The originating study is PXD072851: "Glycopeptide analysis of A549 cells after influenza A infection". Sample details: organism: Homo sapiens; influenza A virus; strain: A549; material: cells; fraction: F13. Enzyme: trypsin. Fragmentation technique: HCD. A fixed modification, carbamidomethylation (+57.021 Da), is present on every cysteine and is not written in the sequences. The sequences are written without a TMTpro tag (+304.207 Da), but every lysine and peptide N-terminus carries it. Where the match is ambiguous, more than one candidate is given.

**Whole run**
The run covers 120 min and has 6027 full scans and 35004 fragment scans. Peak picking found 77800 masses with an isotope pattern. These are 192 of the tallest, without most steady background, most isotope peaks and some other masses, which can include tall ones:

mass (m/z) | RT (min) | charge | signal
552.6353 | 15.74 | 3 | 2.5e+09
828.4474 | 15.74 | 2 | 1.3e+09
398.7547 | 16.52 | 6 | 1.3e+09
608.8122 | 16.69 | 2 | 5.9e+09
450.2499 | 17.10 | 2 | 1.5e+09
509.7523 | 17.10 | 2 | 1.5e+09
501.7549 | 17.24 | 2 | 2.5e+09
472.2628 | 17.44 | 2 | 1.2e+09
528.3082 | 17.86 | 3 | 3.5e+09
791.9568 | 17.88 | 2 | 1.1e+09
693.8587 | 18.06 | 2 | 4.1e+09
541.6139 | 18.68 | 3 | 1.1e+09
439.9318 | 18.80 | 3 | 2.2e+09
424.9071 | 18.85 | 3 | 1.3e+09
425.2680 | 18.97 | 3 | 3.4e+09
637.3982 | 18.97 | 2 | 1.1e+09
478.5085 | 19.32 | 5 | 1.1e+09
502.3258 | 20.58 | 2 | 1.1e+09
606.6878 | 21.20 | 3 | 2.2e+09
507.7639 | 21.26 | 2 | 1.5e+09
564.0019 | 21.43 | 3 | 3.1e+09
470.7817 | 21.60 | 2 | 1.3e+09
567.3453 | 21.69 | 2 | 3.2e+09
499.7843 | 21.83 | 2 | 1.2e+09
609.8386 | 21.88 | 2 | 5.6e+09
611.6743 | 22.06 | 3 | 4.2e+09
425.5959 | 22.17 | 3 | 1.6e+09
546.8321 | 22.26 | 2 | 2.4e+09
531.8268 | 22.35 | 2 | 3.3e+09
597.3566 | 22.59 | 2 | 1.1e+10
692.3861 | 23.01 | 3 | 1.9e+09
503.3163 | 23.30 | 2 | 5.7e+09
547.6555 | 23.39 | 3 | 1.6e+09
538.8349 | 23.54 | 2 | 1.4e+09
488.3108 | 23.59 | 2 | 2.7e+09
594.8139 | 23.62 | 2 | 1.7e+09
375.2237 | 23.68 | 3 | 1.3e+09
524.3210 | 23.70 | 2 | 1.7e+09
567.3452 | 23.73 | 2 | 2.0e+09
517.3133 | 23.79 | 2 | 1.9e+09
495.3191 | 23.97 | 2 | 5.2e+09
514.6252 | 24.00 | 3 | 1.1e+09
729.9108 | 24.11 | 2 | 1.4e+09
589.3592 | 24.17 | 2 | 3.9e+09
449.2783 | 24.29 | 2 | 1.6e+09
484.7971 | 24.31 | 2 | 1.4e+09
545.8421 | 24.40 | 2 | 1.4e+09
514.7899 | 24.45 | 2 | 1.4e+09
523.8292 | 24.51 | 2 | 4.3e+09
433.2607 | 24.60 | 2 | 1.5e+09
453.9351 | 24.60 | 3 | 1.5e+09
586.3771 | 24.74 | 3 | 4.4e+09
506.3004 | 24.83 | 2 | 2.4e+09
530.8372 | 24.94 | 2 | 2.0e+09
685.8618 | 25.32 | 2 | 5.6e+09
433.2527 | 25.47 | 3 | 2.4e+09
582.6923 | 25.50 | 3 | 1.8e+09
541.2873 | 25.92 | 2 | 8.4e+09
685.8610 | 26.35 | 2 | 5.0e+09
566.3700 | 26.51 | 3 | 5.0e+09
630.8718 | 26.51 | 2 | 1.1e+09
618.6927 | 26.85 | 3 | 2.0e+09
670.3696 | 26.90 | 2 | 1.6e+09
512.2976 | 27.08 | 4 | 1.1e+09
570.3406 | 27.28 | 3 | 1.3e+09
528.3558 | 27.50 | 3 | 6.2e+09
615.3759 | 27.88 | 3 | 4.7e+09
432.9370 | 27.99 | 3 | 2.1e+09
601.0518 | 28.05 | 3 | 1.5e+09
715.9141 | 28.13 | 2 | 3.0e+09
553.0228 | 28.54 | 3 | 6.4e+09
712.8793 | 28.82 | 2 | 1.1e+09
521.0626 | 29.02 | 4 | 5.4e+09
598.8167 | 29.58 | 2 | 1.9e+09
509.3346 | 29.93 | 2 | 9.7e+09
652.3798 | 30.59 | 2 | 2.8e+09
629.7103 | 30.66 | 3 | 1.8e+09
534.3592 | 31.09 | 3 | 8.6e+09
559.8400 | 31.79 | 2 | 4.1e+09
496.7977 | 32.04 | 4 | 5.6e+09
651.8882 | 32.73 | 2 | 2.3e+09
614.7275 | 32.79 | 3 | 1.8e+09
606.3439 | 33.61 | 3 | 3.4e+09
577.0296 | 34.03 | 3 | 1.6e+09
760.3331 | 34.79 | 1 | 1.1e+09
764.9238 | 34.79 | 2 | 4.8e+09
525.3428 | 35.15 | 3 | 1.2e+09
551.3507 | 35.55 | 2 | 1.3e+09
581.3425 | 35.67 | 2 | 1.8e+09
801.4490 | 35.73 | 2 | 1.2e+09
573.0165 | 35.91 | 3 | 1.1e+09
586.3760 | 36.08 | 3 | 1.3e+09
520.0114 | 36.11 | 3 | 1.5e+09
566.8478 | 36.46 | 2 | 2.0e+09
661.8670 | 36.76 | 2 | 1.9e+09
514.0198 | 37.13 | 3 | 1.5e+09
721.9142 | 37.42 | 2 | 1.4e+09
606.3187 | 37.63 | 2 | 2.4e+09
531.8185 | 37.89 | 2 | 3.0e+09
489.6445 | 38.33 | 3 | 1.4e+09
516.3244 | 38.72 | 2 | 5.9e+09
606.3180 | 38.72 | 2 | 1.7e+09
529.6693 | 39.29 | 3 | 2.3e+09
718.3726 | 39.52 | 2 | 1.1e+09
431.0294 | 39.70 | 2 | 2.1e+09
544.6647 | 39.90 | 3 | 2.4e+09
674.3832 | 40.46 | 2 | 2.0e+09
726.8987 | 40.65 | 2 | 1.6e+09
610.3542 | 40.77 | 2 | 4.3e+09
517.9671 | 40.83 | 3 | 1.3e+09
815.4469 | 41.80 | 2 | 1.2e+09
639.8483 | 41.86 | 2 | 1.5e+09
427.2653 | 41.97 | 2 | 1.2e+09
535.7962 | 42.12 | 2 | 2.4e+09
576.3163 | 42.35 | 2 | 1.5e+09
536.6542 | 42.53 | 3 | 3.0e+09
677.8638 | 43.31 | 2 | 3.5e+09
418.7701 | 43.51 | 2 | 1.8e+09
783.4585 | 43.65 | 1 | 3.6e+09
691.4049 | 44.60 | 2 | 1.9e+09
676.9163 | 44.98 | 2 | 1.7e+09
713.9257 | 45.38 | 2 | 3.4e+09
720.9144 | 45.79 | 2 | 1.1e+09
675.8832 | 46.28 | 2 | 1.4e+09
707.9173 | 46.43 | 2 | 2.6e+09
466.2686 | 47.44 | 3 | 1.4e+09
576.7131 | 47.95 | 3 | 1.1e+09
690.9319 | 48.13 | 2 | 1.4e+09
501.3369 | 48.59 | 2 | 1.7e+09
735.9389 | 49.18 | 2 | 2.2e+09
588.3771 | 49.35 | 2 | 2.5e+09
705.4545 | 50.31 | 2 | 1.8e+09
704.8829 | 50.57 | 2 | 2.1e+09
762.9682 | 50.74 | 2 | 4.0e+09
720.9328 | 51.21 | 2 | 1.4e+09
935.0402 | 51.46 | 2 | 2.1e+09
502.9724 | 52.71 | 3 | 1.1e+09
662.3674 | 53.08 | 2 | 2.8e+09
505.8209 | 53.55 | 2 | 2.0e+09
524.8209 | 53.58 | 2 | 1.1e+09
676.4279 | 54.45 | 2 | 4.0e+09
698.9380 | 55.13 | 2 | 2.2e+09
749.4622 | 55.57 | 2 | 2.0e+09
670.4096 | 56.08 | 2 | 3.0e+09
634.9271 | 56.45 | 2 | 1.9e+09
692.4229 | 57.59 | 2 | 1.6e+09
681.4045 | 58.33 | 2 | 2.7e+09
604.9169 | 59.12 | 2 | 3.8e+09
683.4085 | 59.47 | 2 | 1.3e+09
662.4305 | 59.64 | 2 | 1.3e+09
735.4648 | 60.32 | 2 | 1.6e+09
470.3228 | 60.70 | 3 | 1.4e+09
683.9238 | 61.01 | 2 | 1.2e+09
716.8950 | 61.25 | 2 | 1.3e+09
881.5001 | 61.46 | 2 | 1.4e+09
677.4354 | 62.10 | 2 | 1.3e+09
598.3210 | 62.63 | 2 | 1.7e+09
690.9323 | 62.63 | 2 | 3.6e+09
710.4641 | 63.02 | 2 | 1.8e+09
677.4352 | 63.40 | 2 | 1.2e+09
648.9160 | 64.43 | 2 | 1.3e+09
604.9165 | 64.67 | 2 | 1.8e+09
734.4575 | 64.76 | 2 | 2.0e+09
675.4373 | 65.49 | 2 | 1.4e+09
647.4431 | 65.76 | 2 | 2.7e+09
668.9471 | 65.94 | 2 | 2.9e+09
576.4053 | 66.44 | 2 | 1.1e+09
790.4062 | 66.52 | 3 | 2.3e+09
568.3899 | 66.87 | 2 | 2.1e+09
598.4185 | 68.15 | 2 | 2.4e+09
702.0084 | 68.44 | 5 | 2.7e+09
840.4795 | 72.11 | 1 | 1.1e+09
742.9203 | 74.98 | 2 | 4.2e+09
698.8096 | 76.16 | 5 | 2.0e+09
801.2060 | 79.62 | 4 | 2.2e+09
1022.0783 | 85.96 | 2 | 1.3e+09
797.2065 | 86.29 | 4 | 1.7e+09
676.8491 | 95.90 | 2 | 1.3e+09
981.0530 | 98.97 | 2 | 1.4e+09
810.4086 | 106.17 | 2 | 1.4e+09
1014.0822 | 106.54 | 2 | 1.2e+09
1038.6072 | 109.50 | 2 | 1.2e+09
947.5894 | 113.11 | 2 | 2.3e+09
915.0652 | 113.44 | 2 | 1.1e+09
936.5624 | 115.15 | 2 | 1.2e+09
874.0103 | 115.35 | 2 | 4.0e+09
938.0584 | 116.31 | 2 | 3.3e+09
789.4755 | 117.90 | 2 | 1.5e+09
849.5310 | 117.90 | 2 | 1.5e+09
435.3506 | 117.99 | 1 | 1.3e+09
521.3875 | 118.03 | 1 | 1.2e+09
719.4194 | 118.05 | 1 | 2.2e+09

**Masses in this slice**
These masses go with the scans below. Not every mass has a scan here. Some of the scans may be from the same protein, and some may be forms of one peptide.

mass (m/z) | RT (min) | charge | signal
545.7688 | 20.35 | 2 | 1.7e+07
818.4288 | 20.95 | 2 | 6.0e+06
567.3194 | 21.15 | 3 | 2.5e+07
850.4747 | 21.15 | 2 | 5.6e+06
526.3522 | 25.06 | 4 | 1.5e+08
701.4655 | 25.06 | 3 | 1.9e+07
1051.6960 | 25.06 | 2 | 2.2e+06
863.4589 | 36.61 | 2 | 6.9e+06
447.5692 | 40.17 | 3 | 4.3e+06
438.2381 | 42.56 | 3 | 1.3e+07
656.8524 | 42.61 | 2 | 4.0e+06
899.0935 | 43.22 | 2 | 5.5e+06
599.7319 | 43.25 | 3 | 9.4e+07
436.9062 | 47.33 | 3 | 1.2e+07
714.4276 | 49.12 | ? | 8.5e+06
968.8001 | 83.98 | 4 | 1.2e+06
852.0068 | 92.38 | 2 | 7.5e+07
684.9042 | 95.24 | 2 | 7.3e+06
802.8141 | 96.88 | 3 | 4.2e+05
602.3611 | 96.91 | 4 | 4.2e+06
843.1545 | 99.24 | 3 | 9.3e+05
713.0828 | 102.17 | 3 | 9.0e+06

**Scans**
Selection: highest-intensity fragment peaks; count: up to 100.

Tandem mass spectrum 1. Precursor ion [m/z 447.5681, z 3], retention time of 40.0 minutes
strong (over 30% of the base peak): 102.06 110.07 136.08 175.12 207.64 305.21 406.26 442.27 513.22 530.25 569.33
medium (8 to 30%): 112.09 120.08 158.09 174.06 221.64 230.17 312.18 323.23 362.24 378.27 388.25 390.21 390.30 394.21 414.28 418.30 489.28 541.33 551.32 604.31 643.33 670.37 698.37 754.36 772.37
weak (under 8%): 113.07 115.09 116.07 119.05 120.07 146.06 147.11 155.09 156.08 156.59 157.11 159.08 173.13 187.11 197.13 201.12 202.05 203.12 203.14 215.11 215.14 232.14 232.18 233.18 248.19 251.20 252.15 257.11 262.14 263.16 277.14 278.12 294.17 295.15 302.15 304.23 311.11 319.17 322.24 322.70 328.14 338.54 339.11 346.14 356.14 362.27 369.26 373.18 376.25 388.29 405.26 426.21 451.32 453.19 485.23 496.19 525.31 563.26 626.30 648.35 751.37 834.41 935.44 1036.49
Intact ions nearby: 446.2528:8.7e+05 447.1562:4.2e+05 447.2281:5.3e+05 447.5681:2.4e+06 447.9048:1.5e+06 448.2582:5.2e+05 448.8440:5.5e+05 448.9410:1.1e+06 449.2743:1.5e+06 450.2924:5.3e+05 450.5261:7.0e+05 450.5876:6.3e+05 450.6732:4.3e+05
Call: TYEIW[+31.9898]HR 90%
Ions assigned: 102.06: E immonium, 110.07: H immonium, 112.09: R-17 immonium, 136.08: Y immonium, 156.59: y2(2+), 157.11: y1-18, 158.09: y1-17, 175.12: y1, 215.11: y4(3+), 257.11: y3-17(2+), 294.17: y2-18, 295.15: y2-17, 305.21: cleaved tag, 312.18: y2, 328.14: int(W[+31.9898]H-28), 356.14: int(W[+31.9898]H), 378.27: a1, 406.26: b1, 513.22: y3-17, 530.25: y3, 541.33: a2, 551.32: b2-18, 569.33: b2, 626.30: y4-17, 643.33: y4, 670.37: a3, 698.37: b3, 754.36: y5-18, 772.37: y5, 935.44: y6

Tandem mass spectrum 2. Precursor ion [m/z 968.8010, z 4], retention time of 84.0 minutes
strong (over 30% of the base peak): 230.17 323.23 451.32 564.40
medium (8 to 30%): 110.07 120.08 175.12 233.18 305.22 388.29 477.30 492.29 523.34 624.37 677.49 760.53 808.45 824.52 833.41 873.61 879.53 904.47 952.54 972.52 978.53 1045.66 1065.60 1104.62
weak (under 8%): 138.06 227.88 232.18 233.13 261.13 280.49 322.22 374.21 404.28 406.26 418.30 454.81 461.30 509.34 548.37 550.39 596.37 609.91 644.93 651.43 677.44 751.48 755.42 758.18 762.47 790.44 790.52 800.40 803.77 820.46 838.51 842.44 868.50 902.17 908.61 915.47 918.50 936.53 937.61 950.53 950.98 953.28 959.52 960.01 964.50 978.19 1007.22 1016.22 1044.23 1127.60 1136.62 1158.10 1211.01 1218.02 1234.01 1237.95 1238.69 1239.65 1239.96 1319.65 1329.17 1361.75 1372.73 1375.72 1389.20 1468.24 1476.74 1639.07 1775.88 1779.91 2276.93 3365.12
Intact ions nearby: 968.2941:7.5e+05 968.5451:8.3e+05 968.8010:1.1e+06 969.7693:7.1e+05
Call: none found

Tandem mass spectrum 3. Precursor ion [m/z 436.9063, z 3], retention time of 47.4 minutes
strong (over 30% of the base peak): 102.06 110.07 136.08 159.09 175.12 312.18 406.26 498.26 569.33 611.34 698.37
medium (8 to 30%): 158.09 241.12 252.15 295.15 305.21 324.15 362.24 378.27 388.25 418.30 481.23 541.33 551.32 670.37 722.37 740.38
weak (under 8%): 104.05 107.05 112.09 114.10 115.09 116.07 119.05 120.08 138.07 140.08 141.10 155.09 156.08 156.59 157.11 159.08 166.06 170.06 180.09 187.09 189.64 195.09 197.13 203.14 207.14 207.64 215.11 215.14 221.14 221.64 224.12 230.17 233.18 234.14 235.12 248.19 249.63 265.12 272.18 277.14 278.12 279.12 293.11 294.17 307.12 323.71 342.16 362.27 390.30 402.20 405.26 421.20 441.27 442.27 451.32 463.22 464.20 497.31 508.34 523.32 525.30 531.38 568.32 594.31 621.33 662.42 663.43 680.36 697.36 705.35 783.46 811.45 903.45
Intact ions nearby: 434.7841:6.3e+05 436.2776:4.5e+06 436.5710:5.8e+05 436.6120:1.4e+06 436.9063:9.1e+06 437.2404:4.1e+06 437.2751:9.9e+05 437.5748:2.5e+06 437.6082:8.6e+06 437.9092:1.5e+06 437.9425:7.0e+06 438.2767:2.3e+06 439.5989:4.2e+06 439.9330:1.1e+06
Against scan 1, this peptide measures about 31.99 Da lighter. Shared peaks include scan 1's b1, b2, b3, y1, y2 and y2(2+). Shifted by that mass: scan 1's y3 to 498.26, y4 to 611.34, y5 to 740.38, y6 to 903.45.
Call: TYEIWHR 99%
Ions assigned: 102.06: E immonium, 110.07: H immonium, 112.09: R-17 immonium, 136.08: Y immonium, 156.59: y2(2+), 157.11: y1-18, 158.09: y1-17, 159.09: W immonium, 175.12: y1, 241.12: y3-17(2+), 249.63: y3(2+), 265.12: int(YE-28), 293.11: int(YE), 294.17: y2-18, 295.15: y2-17, 305.21: cleaved tag, 312.18: y2, 324.15: int(WH), 378.27: a1, 406.26: b1, 481.23: y3-17, 498.26: y3, 541.33: a2, 551.32: b2-18, 569.33: b2, 594.31: y4-17, 611.34: y4, 670.37: a3, 680.36: b3-18, 698.37: b3, 722.37: y5-18, 740.38: y5, 783.46: a4, 811.45: b4, 903.45: y6

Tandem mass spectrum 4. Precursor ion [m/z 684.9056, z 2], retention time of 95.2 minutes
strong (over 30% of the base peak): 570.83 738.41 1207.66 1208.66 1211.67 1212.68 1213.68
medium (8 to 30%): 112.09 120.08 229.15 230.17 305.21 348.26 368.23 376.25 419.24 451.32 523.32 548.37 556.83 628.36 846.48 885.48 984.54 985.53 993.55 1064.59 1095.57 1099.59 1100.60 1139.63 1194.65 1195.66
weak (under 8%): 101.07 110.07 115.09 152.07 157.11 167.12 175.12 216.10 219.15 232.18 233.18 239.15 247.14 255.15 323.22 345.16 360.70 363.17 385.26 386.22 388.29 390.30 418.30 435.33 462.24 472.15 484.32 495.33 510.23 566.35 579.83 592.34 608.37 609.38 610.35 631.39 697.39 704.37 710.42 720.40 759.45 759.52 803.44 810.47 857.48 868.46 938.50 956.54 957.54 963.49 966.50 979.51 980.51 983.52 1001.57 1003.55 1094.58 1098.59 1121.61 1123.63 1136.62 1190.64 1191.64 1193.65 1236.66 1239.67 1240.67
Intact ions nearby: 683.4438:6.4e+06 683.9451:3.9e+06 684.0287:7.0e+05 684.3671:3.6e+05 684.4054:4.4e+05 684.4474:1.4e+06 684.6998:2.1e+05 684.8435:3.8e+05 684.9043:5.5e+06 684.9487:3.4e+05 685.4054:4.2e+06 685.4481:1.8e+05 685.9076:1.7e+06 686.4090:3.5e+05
Call: AFSQFVRPL 99%
Ions assigned: 101.07: Q immonium, 112.09: R-17 immonium, 120.08: F immonium, 229.15: y2, 305.21: cleaved tag, 345.16: int(FSQ-18), 348.26: a1, 363.17: int(FSQ), 368.23: y3-17, 376.25: b1, 385.26: y3, 462.24: int(SQFV), 484.32: y4, 495.33: a2, 510.23: int(FSQF), 523.32: b2, 570.83: b7(2+), 592.34: b3-18, 610.35: b3, 631.39: y5, 710.42: a4, 720.40: b4-18, 738.41: b4, 759.45: y6, 846.48: y7, 857.48: a5, 868.46: b5-17, 885.48: b5, 984.54: b6, 993.55: y8, 1123.63: b7-17

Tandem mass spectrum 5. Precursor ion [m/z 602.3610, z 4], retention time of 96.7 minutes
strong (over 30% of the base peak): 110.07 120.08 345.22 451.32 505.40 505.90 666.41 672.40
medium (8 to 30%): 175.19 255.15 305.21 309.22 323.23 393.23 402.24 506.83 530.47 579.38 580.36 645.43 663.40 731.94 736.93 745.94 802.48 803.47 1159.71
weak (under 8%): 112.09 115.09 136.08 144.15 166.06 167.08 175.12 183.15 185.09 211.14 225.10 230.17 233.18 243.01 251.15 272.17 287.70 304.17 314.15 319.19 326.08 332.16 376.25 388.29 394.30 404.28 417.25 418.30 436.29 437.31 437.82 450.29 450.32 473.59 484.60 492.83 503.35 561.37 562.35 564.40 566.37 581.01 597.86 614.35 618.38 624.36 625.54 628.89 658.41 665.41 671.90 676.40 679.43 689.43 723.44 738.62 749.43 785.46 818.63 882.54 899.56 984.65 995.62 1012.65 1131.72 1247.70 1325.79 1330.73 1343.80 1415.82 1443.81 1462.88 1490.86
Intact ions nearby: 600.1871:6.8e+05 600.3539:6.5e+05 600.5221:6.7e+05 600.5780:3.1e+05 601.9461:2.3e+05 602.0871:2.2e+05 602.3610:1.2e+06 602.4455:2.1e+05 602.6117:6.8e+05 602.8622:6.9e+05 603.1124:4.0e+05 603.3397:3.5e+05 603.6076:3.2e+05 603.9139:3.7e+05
Call: IRDPILFPSFIHSQK 99%
Ions assigned: 110.07: H immonium, 112.09: R-17 immonium, 120.08: F immonium, 167.08: int(PS-18), 183.15: int(PI-28), 185.09: int(PS), 211.14: int(PI), 225.10: int(HS), 251.15: int(IH), 287.70: b2(2+), 305.21: cleaved tag, 314.15: int(FPS-18), 332.16: int(FPS), 345.22: b3(2+), 393.23: y4-18(2+), 402.24: y4(2+), 418.30: b1, 450.29: b5(2+), 451.32: y1, 506.83: b6(2+), 561.37: y2-18, 562.35: y2-17, 579.38: y2, 580.36: b7(2+), 581.01: b12(3+), 597.86: prec-18(4+), 624.36: y8(2+), 628.89: b8(2+), 663.40: b9-18(2+), 666.41: y3, 672.40: b9(2+), 689.43: b3, 736.93: b10-18(2+), 745.94: b10(2+), 785.46: y4-18, 802.48: b11(2+), 803.47: y4, 882.54: b5-17, 899.56: b5, 984.65: a6, 995.62: b6-17, 1012.65: b6, 1131.72: a7, 1159.71: b7, 1247.70: y8, 1325.79: b9-18, 1343.80: b9, 1462.88: a10, 1490.86: b10

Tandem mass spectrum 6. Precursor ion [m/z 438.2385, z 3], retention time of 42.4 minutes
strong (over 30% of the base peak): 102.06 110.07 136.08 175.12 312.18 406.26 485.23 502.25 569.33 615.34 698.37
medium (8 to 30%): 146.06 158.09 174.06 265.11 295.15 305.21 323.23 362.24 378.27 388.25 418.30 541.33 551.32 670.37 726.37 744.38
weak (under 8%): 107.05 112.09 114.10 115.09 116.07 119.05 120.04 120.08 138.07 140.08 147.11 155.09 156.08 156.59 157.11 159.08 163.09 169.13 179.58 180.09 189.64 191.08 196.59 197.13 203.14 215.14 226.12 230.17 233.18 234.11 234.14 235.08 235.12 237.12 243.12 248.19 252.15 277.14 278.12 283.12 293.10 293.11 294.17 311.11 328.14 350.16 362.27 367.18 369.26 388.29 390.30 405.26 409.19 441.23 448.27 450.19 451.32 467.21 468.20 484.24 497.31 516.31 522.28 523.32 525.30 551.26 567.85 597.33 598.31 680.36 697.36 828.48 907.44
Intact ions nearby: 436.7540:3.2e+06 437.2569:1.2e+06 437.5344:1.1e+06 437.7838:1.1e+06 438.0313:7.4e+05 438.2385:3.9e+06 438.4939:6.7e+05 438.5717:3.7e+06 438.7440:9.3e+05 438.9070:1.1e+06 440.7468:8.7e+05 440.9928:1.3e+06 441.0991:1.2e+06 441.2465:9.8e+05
Relative to scan 3, this peptide measures about 4.00 Da heavier. Shared peaks include that scan's b1, b2, b3, y1, y2 and y2(2+). Shifted by that mass: that scan's y3 to 502.25, y4 to 615.34, y5 to 744.38, y6 to 907.44.
Call: TYEIW[+3.9949]HR 90%
Ions assigned: 102.06: E immonium, 110.07: H immonium, 112.09: R-17 immonium, 136.08: Y immonium, 156.59: y2(2+), 157.11: y1-18, 158.09: y1-17, 175.12: y1, 243.12: y3-17(2+), 293.11: int(YE), 294.17: y2-18, 295.15: y2-17, 305.21: cleaved tag, 312.18: y2, 328.14: int(W[+3.9949]H), 378.27: a1, 406.26: b1, 441.23: int(IW[+3.9949]H), 484.24: y3-18, 485.23: y3-17, 502.25: y3, 541.33: a2, 551.32: b2-18, 569.33: b2, 597.33: y4-18, 598.31: y4-17, 615.34: y4, 670.37: a3, 680.36: b3-18, 698.37: b3, 726.37: y5-18, 744.38: y5, 907.44: y6

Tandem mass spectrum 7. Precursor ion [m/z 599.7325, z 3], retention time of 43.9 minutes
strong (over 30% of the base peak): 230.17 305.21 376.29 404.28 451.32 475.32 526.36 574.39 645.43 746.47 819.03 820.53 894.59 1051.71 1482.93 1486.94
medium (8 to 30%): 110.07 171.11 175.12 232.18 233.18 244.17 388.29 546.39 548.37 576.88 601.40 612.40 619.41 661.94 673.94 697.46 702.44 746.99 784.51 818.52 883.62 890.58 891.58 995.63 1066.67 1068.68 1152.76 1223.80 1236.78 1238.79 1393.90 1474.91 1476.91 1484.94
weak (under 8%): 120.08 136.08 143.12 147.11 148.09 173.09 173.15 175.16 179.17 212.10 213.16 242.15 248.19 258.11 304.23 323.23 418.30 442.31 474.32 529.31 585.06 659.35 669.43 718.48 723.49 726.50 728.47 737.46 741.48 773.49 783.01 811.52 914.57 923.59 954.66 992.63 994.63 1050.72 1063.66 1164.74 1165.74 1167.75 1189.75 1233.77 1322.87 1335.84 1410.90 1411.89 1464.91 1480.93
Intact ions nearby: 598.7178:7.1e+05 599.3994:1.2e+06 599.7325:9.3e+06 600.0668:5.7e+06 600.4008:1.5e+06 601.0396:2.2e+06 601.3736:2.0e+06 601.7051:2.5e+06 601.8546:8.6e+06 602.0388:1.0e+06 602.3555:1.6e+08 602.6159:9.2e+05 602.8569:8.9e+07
Call: VAVATPAKK 99%
Ions assigned: 143.12: int(AV-28), 171.11: int(AV), 173.09: int(AT), 242.15: int(AVA), 305.21: cleaved tag, 376.29: a1, 404.28: b1, 442.31: y2(2+), 451.32: y1, 475.32: b2, 526.36: y4(2+), 546.39: a3, 574.39: b3, 576.88: y5(2+), 601.40: int(PAK), 612.40: y6(2+), 645.43: b4, 661.94: y7(2+), 673.94: b8(2+), 697.46: y8(2+), 702.44: int(TPAK), 718.48: a5, 728.47: b5-18, 746.47: b5, 883.62: y2, 914.57: b7, 954.66: y3, 1051.71: y4, 1152.76: y5, 1223.80: y6, 1322.87: y7, 1393.90: y8

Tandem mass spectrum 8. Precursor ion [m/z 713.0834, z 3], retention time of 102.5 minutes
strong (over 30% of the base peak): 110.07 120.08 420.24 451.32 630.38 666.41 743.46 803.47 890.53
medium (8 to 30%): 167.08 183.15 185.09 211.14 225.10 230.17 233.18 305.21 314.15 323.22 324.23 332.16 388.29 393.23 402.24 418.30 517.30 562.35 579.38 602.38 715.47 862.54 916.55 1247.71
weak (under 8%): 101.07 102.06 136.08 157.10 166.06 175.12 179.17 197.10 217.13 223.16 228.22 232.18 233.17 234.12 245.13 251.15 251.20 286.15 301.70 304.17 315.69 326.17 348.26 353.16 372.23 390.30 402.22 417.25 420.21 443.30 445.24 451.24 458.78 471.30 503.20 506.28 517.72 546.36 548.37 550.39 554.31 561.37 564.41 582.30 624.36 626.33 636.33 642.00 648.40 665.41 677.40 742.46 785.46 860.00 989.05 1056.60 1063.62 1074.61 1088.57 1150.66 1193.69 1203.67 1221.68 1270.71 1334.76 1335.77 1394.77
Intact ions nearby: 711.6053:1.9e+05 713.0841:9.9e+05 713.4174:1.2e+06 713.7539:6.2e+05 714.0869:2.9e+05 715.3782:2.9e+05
Relative to scan 5, the neutral mass is about 269.19 Da lighter. The peaks in common include scan 5's y1, y2, y3, y4, y4(2+), y8 and y8(2+). Moved by the same mass: that scan's b3 to 420.24 (b1 here), b5 to 630.38 (b3 here), b6 to 743.46 (b4 here), b7 to 890.53 (b5 here), b9 to 1074.61 (b7 here).
Call: DPILFPSFIHSQK 99%
Ions assigned: 101.07: Q immonium, 110.07: H immonium, 120.08: F immonium, 157.10: int(PS-28), 167.08: int(PS-18), 183.15: int(PI-28), 185.09: int(PS), 197.10: int(HS-28), 211.14: int(PI), 217.13: int(FP-28), 223.16: int(IH-28), 225.10: int(HS), 245.13: int(FP), 251.15: int(IH), 305.21: cleaved tag, 314.15: int(FPS-18), 324.23: int(PIL), 332.16: int(FPS), 353.16: int(HSQ), 393.23: y4-18(2+), 402.24: y4(2+), 420.24: b1, 445.24: int(LFPS), 451.32: y1, 458.78: y5(2+), 471.30: int(PILF), 517.30: b2, 561.37: y2-18, 562.35: y2-17, 579.38: y2, 582.30: int(PSFIH), 602.38: a3, 624.36: y8(2+), 630.38: b3, 648.40: y3-18, 666.41: y3, 715.47: a4, 743.46: b4, 785.46: y4-18, 803.47: y4, 862.54: a5, 890.53: b5, 916.55: y5, 1056.60: b7-18, 1063.62: y6, 1074.61: b7, 1150.66: y7, 1193.69: a8, 1203.67: b8-18, 1221.68: b8, 1247.71: y8, 1394.77: y9

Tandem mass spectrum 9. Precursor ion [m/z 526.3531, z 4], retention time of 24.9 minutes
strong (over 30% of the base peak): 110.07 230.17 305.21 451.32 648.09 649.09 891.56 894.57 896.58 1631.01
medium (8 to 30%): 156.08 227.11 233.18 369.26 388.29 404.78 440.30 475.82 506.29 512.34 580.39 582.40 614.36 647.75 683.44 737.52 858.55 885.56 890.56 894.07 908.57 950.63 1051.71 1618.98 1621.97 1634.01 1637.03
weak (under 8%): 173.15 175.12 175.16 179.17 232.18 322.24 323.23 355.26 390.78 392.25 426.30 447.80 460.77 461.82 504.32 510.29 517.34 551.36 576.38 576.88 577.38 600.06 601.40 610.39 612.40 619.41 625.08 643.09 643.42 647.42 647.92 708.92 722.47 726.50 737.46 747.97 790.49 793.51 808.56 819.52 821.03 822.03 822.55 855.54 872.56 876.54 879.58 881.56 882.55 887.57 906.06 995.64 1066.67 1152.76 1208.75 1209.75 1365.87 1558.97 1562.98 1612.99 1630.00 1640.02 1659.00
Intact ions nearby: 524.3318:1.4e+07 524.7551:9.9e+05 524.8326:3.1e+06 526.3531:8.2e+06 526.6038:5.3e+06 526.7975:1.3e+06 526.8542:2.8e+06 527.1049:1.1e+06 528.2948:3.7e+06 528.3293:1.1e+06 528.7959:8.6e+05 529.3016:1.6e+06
Call: KAAATPAKK 99%
Ions assigned: 305.21: cleaved tag, 369.26: b1(2+), 404.78: b2(2+), 440.30: b3(2+), 451.32: y1, 475.82: b4(2+), 517.34: b5-18(2+), 551.36: b8(3+), 576.88: y5(2+), 577.38: y5(2+)+i, 610.39: b7(2+), 612.40: y6(2+), 647.92: y7(2+), 683.44: y8(2+), 737.52: b1, 808.56: b2, 879.58: b3, 950.63: b4, 1051.71: y4, 1152.76: y5, 1365.87: y8

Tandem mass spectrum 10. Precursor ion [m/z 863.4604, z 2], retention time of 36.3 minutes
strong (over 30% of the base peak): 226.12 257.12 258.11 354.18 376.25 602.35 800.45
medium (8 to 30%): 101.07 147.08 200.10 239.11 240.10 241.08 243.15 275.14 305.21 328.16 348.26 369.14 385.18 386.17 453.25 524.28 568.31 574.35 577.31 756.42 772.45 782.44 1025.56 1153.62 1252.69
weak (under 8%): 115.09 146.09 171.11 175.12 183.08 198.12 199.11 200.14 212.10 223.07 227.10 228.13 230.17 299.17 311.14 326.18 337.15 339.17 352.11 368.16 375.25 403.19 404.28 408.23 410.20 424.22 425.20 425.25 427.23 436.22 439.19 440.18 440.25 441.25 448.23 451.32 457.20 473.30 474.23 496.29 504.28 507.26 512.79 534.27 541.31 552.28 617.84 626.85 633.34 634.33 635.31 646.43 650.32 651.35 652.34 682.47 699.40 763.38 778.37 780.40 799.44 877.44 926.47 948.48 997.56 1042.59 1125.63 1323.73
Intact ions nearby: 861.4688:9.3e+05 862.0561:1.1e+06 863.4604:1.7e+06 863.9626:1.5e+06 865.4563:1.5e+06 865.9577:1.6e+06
Call: APEPTPQQVAQQQ 99%
Ions assigned: 101.07: Q immonium, 147.08: y1, 171.11: int(VA), 198.12: int(PQ-28), 199.11: int(PT), 200.10: int(AQ), 200.14: int(QV-28), 226.12: int(PQ), 227.10: int(PE), 228.13: int(QV), 257.12: y2-18, 258.11: y2-17, 275.14: y2, 299.17: int(QVA), 305.21: cleaved tag, 328.16: int(AQQ), 348.26: a1, 354.18: int(PQQ), 376.25: b1, 385.18: y3-18, 386.17: y3-17, 403.19: y3, 424.22: int(PTPQ), 425.20: int(PEPT), 427.23: int(QQVA), 453.25: int(PQQV), 457.20: y4-17, 473.30: b2, 474.23: y4, 524.28: int(PQQVA), 552.28: int(PTPQQ), 574.35: a3, 602.35: b3, 650.32: int(PEPTPQ), 651.35: int(PTPQQV), 652.34: int(PQQVAQ), 699.40: b4, 772.45: a5, 782.44: b5-18, 800.45: b5, 926.47: y8, 997.56: a7, 1025.56: b7, 1125.63: a8, 1153.62: b8, 1252.69: b9, 1323.73: b10

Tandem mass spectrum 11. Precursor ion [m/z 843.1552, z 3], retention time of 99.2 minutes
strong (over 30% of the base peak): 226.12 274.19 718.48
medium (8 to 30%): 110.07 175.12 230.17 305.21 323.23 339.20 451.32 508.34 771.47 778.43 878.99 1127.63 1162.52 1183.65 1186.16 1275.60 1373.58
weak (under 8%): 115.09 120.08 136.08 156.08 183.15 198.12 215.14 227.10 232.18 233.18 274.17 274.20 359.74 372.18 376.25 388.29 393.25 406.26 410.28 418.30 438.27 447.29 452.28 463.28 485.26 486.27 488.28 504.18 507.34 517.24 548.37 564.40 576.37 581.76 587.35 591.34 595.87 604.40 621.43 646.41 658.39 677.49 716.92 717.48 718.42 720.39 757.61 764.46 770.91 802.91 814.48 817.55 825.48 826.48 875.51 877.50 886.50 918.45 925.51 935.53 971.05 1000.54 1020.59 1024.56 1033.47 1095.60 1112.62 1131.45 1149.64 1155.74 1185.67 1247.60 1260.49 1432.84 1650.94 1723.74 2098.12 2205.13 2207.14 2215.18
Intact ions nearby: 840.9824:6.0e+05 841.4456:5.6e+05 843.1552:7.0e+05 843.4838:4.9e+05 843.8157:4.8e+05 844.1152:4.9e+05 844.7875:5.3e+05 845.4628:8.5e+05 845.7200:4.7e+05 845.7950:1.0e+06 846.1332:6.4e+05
Call: TGISDVFAKNDLAVVDVR 99%
Ions assigned: 120.08: F immonium, 175.12: y1, 274.19: y2, 305.21: cleaved tag, 406.26: b1, 463.28: b2, 488.28: y4, 548.37: a3, 576.37: b3, 587.35: y5, 658.39: y6, 716.92: y10(2+), 764.46: b9(2+), 771.47: y7, 778.43: b5, 875.51: y13(2+), 877.50: b6, 878.99: b11(2+), 886.50: y8, 935.53: b12(2+), 971.05: b13(2+), 1000.54: y9, 1020.59: b14(2+), 1024.56: b7, 1095.60: b8, 1127.63: b16(2+), 1432.84: y10, 1650.94: y12

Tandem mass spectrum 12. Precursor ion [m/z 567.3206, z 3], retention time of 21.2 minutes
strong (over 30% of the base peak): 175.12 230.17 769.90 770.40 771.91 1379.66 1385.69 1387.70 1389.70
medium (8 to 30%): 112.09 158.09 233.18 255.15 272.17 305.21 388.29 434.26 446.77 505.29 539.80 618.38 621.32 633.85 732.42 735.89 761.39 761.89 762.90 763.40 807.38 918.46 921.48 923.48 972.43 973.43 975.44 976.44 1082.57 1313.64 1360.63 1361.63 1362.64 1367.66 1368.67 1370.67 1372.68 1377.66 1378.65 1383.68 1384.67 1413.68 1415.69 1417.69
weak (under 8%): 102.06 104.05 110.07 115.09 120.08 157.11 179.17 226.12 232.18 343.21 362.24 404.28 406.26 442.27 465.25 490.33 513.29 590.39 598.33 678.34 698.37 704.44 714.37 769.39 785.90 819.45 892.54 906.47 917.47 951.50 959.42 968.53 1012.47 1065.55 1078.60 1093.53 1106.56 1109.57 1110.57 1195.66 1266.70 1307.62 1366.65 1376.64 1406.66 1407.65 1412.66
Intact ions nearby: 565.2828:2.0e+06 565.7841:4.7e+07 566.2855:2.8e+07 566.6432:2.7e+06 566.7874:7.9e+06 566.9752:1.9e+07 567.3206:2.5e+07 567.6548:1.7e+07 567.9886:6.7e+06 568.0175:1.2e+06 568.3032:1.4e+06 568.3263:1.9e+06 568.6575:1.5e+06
Call: EALNSCNKR 99%
Ions assigned: 102.06: E immonium, 112.09: R-17 immonium, 157.11: y1-18, 158.09: y1-17, 175.12: y1, 305.21: cleaved tag, 406.26: a1, 434.26: b1, 505.29: b2, 598.33: y7(2+), 618.38: b3, 633.85: y8(2+), 704.44: y3-17, 732.42: b4, 819.45: b5, 951.50: y5-17, 968.53: y5, 1065.55: y6-17, 1082.57: y6, 1093.53: b7, 1195.66: y7, 1266.70: y8

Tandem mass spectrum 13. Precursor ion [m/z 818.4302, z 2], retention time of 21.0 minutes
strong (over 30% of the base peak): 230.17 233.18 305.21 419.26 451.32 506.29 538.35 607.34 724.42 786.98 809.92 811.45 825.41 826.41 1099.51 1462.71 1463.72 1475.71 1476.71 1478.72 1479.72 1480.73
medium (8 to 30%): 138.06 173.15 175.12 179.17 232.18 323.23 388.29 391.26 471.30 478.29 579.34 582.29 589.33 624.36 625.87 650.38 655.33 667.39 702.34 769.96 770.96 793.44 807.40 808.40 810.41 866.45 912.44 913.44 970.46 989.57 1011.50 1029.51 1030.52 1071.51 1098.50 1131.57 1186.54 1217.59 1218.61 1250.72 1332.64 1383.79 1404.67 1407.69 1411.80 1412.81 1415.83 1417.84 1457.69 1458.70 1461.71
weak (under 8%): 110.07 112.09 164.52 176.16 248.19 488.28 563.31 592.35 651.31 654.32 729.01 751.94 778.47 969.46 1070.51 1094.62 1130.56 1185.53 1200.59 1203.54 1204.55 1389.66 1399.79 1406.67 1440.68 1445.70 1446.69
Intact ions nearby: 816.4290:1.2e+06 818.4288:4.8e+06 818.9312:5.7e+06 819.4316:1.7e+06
Call: NSTW[+31.9898]SGESK 90%
Ions assigned: 305.21: cleaved tag, 391.26: a1, 419.26: b1, 451.32: y1, 478.29: a2, 488.28: b2-18, 506.29: b2, 538.35: y2, 579.34: a3, 589.33: b3-18, 607.34: b3, 667.39: y3, 724.42: y4, 793.44: y5-18, 807.40: b4-18, 811.45: y5, 825.41: b4, 826.41: b4+i, 912.44: b5, 969.46: b6, 1011.50: y6-18, 1029.51: y6, 1070.51: a7, 1071.51: a7+i, 1098.50: b7, 1130.56: y7, 1185.53: b8, 1217.59: y8

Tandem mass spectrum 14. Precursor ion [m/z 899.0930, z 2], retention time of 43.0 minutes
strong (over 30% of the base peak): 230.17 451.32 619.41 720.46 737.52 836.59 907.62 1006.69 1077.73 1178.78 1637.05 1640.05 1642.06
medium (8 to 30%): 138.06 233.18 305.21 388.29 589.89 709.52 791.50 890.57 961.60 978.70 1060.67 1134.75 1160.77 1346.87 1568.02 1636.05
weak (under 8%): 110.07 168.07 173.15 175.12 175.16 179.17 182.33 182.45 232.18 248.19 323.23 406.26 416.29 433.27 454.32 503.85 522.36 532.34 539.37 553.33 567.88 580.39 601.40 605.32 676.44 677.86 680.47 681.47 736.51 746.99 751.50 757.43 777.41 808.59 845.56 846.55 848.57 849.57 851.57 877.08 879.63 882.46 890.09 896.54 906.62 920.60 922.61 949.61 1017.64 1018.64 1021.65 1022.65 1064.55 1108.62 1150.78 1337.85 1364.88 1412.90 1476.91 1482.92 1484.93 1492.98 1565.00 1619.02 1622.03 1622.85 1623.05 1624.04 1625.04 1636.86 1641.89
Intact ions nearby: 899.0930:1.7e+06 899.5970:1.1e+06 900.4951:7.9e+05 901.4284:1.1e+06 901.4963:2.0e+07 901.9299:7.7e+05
Call: KVAVATPAK 99%
Ions assigned: 305.21: cleaved tag, 451.32: y1, 503.85: b4(2+), 522.36: y2, 539.37: b5(2+), 589.89: b6(2+), 601.40: y3-18, 619.41: y3, 709.52: a1, 720.46: y4, 737.52: b1, 791.50: y5, 808.59: a2, 836.59: b2, 879.63: a3, 890.09: prec-18(2+), 890.57: y6, 907.62: b3, 961.60: y7, 978.70: a4, 1006.69: b4, 1060.67: y8, 1077.73: b5, 1150.78: a6, 1160.77: b6-18, 1178.78: b6, 1346.87: b8

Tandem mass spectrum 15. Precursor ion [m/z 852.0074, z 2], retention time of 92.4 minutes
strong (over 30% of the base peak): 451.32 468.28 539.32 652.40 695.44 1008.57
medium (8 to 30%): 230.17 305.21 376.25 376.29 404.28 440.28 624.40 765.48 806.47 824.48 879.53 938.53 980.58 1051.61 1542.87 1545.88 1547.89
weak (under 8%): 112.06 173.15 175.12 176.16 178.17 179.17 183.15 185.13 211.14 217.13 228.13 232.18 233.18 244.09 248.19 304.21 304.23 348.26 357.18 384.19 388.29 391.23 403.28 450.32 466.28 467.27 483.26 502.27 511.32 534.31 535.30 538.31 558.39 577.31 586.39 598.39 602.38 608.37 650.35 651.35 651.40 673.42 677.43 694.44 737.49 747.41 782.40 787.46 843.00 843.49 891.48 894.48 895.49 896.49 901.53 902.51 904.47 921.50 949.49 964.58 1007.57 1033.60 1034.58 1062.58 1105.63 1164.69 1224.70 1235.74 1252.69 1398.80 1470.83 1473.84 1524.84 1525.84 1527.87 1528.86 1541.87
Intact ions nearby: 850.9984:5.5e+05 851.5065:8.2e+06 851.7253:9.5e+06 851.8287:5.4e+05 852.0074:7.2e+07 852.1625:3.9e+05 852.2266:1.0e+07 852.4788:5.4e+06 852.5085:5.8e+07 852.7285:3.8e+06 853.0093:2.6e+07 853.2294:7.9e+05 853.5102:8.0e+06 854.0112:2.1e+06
Call: YAILNEPFK 99%
Ions assigned: 185.13: int(AI), 228.13: int(LN), 244.09: int(NE), 305.21: cleaved tag, 357.18: int(LNE), 440.28: a1, 451.32: y1, 468.28: b1, 511.32: a2, 539.32: b2, 598.39: y2, 624.40: a3, 652.40: b3, 677.43: y3-18, 695.44: y3, 737.49: a4, 765.48: b4, 806.47: y4-18, 824.48: y4, 843.00: prec-18(2+), 843.49: prec-17(2+), 879.53: b5, 921.50: y5-17, 938.53: y5, 980.58: a6, 1008.57: b6, 1033.60: y6-18, 1034.58: y6-17, 1051.61: y6, 1105.63: b7, 1164.69: y7, 1224.70: a8, 1235.74: y8, 1252.69: b8

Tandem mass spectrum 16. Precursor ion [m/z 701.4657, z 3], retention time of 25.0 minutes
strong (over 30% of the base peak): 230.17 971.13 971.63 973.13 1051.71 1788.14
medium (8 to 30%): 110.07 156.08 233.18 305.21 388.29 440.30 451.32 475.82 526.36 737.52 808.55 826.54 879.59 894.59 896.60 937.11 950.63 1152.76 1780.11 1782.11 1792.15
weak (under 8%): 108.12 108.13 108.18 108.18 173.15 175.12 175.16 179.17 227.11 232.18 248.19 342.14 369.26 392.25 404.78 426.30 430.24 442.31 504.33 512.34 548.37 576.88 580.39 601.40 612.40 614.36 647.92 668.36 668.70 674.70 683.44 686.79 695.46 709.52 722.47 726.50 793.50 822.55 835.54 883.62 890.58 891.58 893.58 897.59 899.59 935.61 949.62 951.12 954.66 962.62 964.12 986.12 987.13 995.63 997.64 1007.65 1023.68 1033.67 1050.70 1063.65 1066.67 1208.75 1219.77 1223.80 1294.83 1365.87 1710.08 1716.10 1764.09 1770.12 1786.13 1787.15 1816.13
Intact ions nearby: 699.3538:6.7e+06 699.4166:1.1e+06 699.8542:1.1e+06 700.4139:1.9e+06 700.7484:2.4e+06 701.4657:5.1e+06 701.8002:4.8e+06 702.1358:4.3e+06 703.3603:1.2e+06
Same neutral mass as scan 9, in a different charge state and at about the same time. Shared peaks include scan 9's y1, y4, y5, y5(2+), y6(2+), y7(2+), y8 and y8(2+).
Call: KAAATPAKK 99%
Ions assigned: 305.21: cleaved tag, 369.26: b1(2+), 404.78: b2(2+), 440.30: b3(2+), 442.31: y2(2+), 451.32: y1, 475.82: b4(2+), 526.36: y4(2+), 576.88: y5(2+), 601.40: int(PAK), 612.40: y6(2+), 647.92: y7(2+), 683.44: y8(2+), 695.46: prec-18(3+), 709.52: a1, 737.52: b1, 808.55: b2, 826.54: b8(2+), 879.59: b3, 883.62: y2, 950.63: b4, 954.66: y3, 1033.67: b5-18, 1051.71: y4, 1152.76: y5, 1219.77: b7, 1223.80: y6, 1294.83: y7, 1365.87: y8

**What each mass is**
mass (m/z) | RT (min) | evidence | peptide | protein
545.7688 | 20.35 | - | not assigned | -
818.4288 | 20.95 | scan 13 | NSTW[+31.9898]SGESK | NCL
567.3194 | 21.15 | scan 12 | EALNSCNKR | NCL
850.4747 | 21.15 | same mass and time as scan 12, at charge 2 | EALNSCNKR | NCL
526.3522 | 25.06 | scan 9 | KAAATPAKK | NCL
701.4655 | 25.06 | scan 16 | KAAATPAKK | NCL
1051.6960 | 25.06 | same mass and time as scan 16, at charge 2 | KAAATPAKK | NCL
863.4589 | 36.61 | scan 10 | APEPTPQQVAQQQ | CHD4
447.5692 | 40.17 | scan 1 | TYEIW[+31.9898]HR | CHD4
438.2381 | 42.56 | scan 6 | TYEIW[+3.9949]HR | CHD4
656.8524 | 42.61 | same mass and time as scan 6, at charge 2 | TYEIW[+3.9949]HR | CHD4
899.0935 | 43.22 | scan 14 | KVAVATPAK | NCL
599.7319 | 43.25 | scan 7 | VAVATPAKK | NCL
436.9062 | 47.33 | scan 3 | TYEIWHR | CHD4
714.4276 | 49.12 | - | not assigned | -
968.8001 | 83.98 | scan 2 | not assigned | -
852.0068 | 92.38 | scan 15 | YAILNEPFK | CHD4
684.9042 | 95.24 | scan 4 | AFSQFVRPL | CHD4
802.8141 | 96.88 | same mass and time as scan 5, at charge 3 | IRDPILFPSFIHSQK | CAT
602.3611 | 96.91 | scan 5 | IRDPILFPSFIHSQK | CAT
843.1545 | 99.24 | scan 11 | TGISDVFAKNDLAVVDVR | NCL
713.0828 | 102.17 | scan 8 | DPILFPSFIHSQK | CAT

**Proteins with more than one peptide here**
- Scans 1, 3, 4, 6, 10 and 15: 4 peptides of Chromodomain-helicase-DNA-binding protein 4 (CHD4, Q14839). These scans cover residues 180-188, 1725-1731, 1758-1766 and 1900-1912 of its 1912 residues.
- Scans 5 and 8: 2 peptides of Catalase (CAT, P04040). These scans cover residues 155-169 of its 527 residues.
- Scans 7, 9, 11, 12, 13, 14 and 16: 6 peptides of Nucleolin (NCL, P19338). These scans cover residues 71-80, 88-96, 325-342, 478-486 and 538-546 of its 710 residues.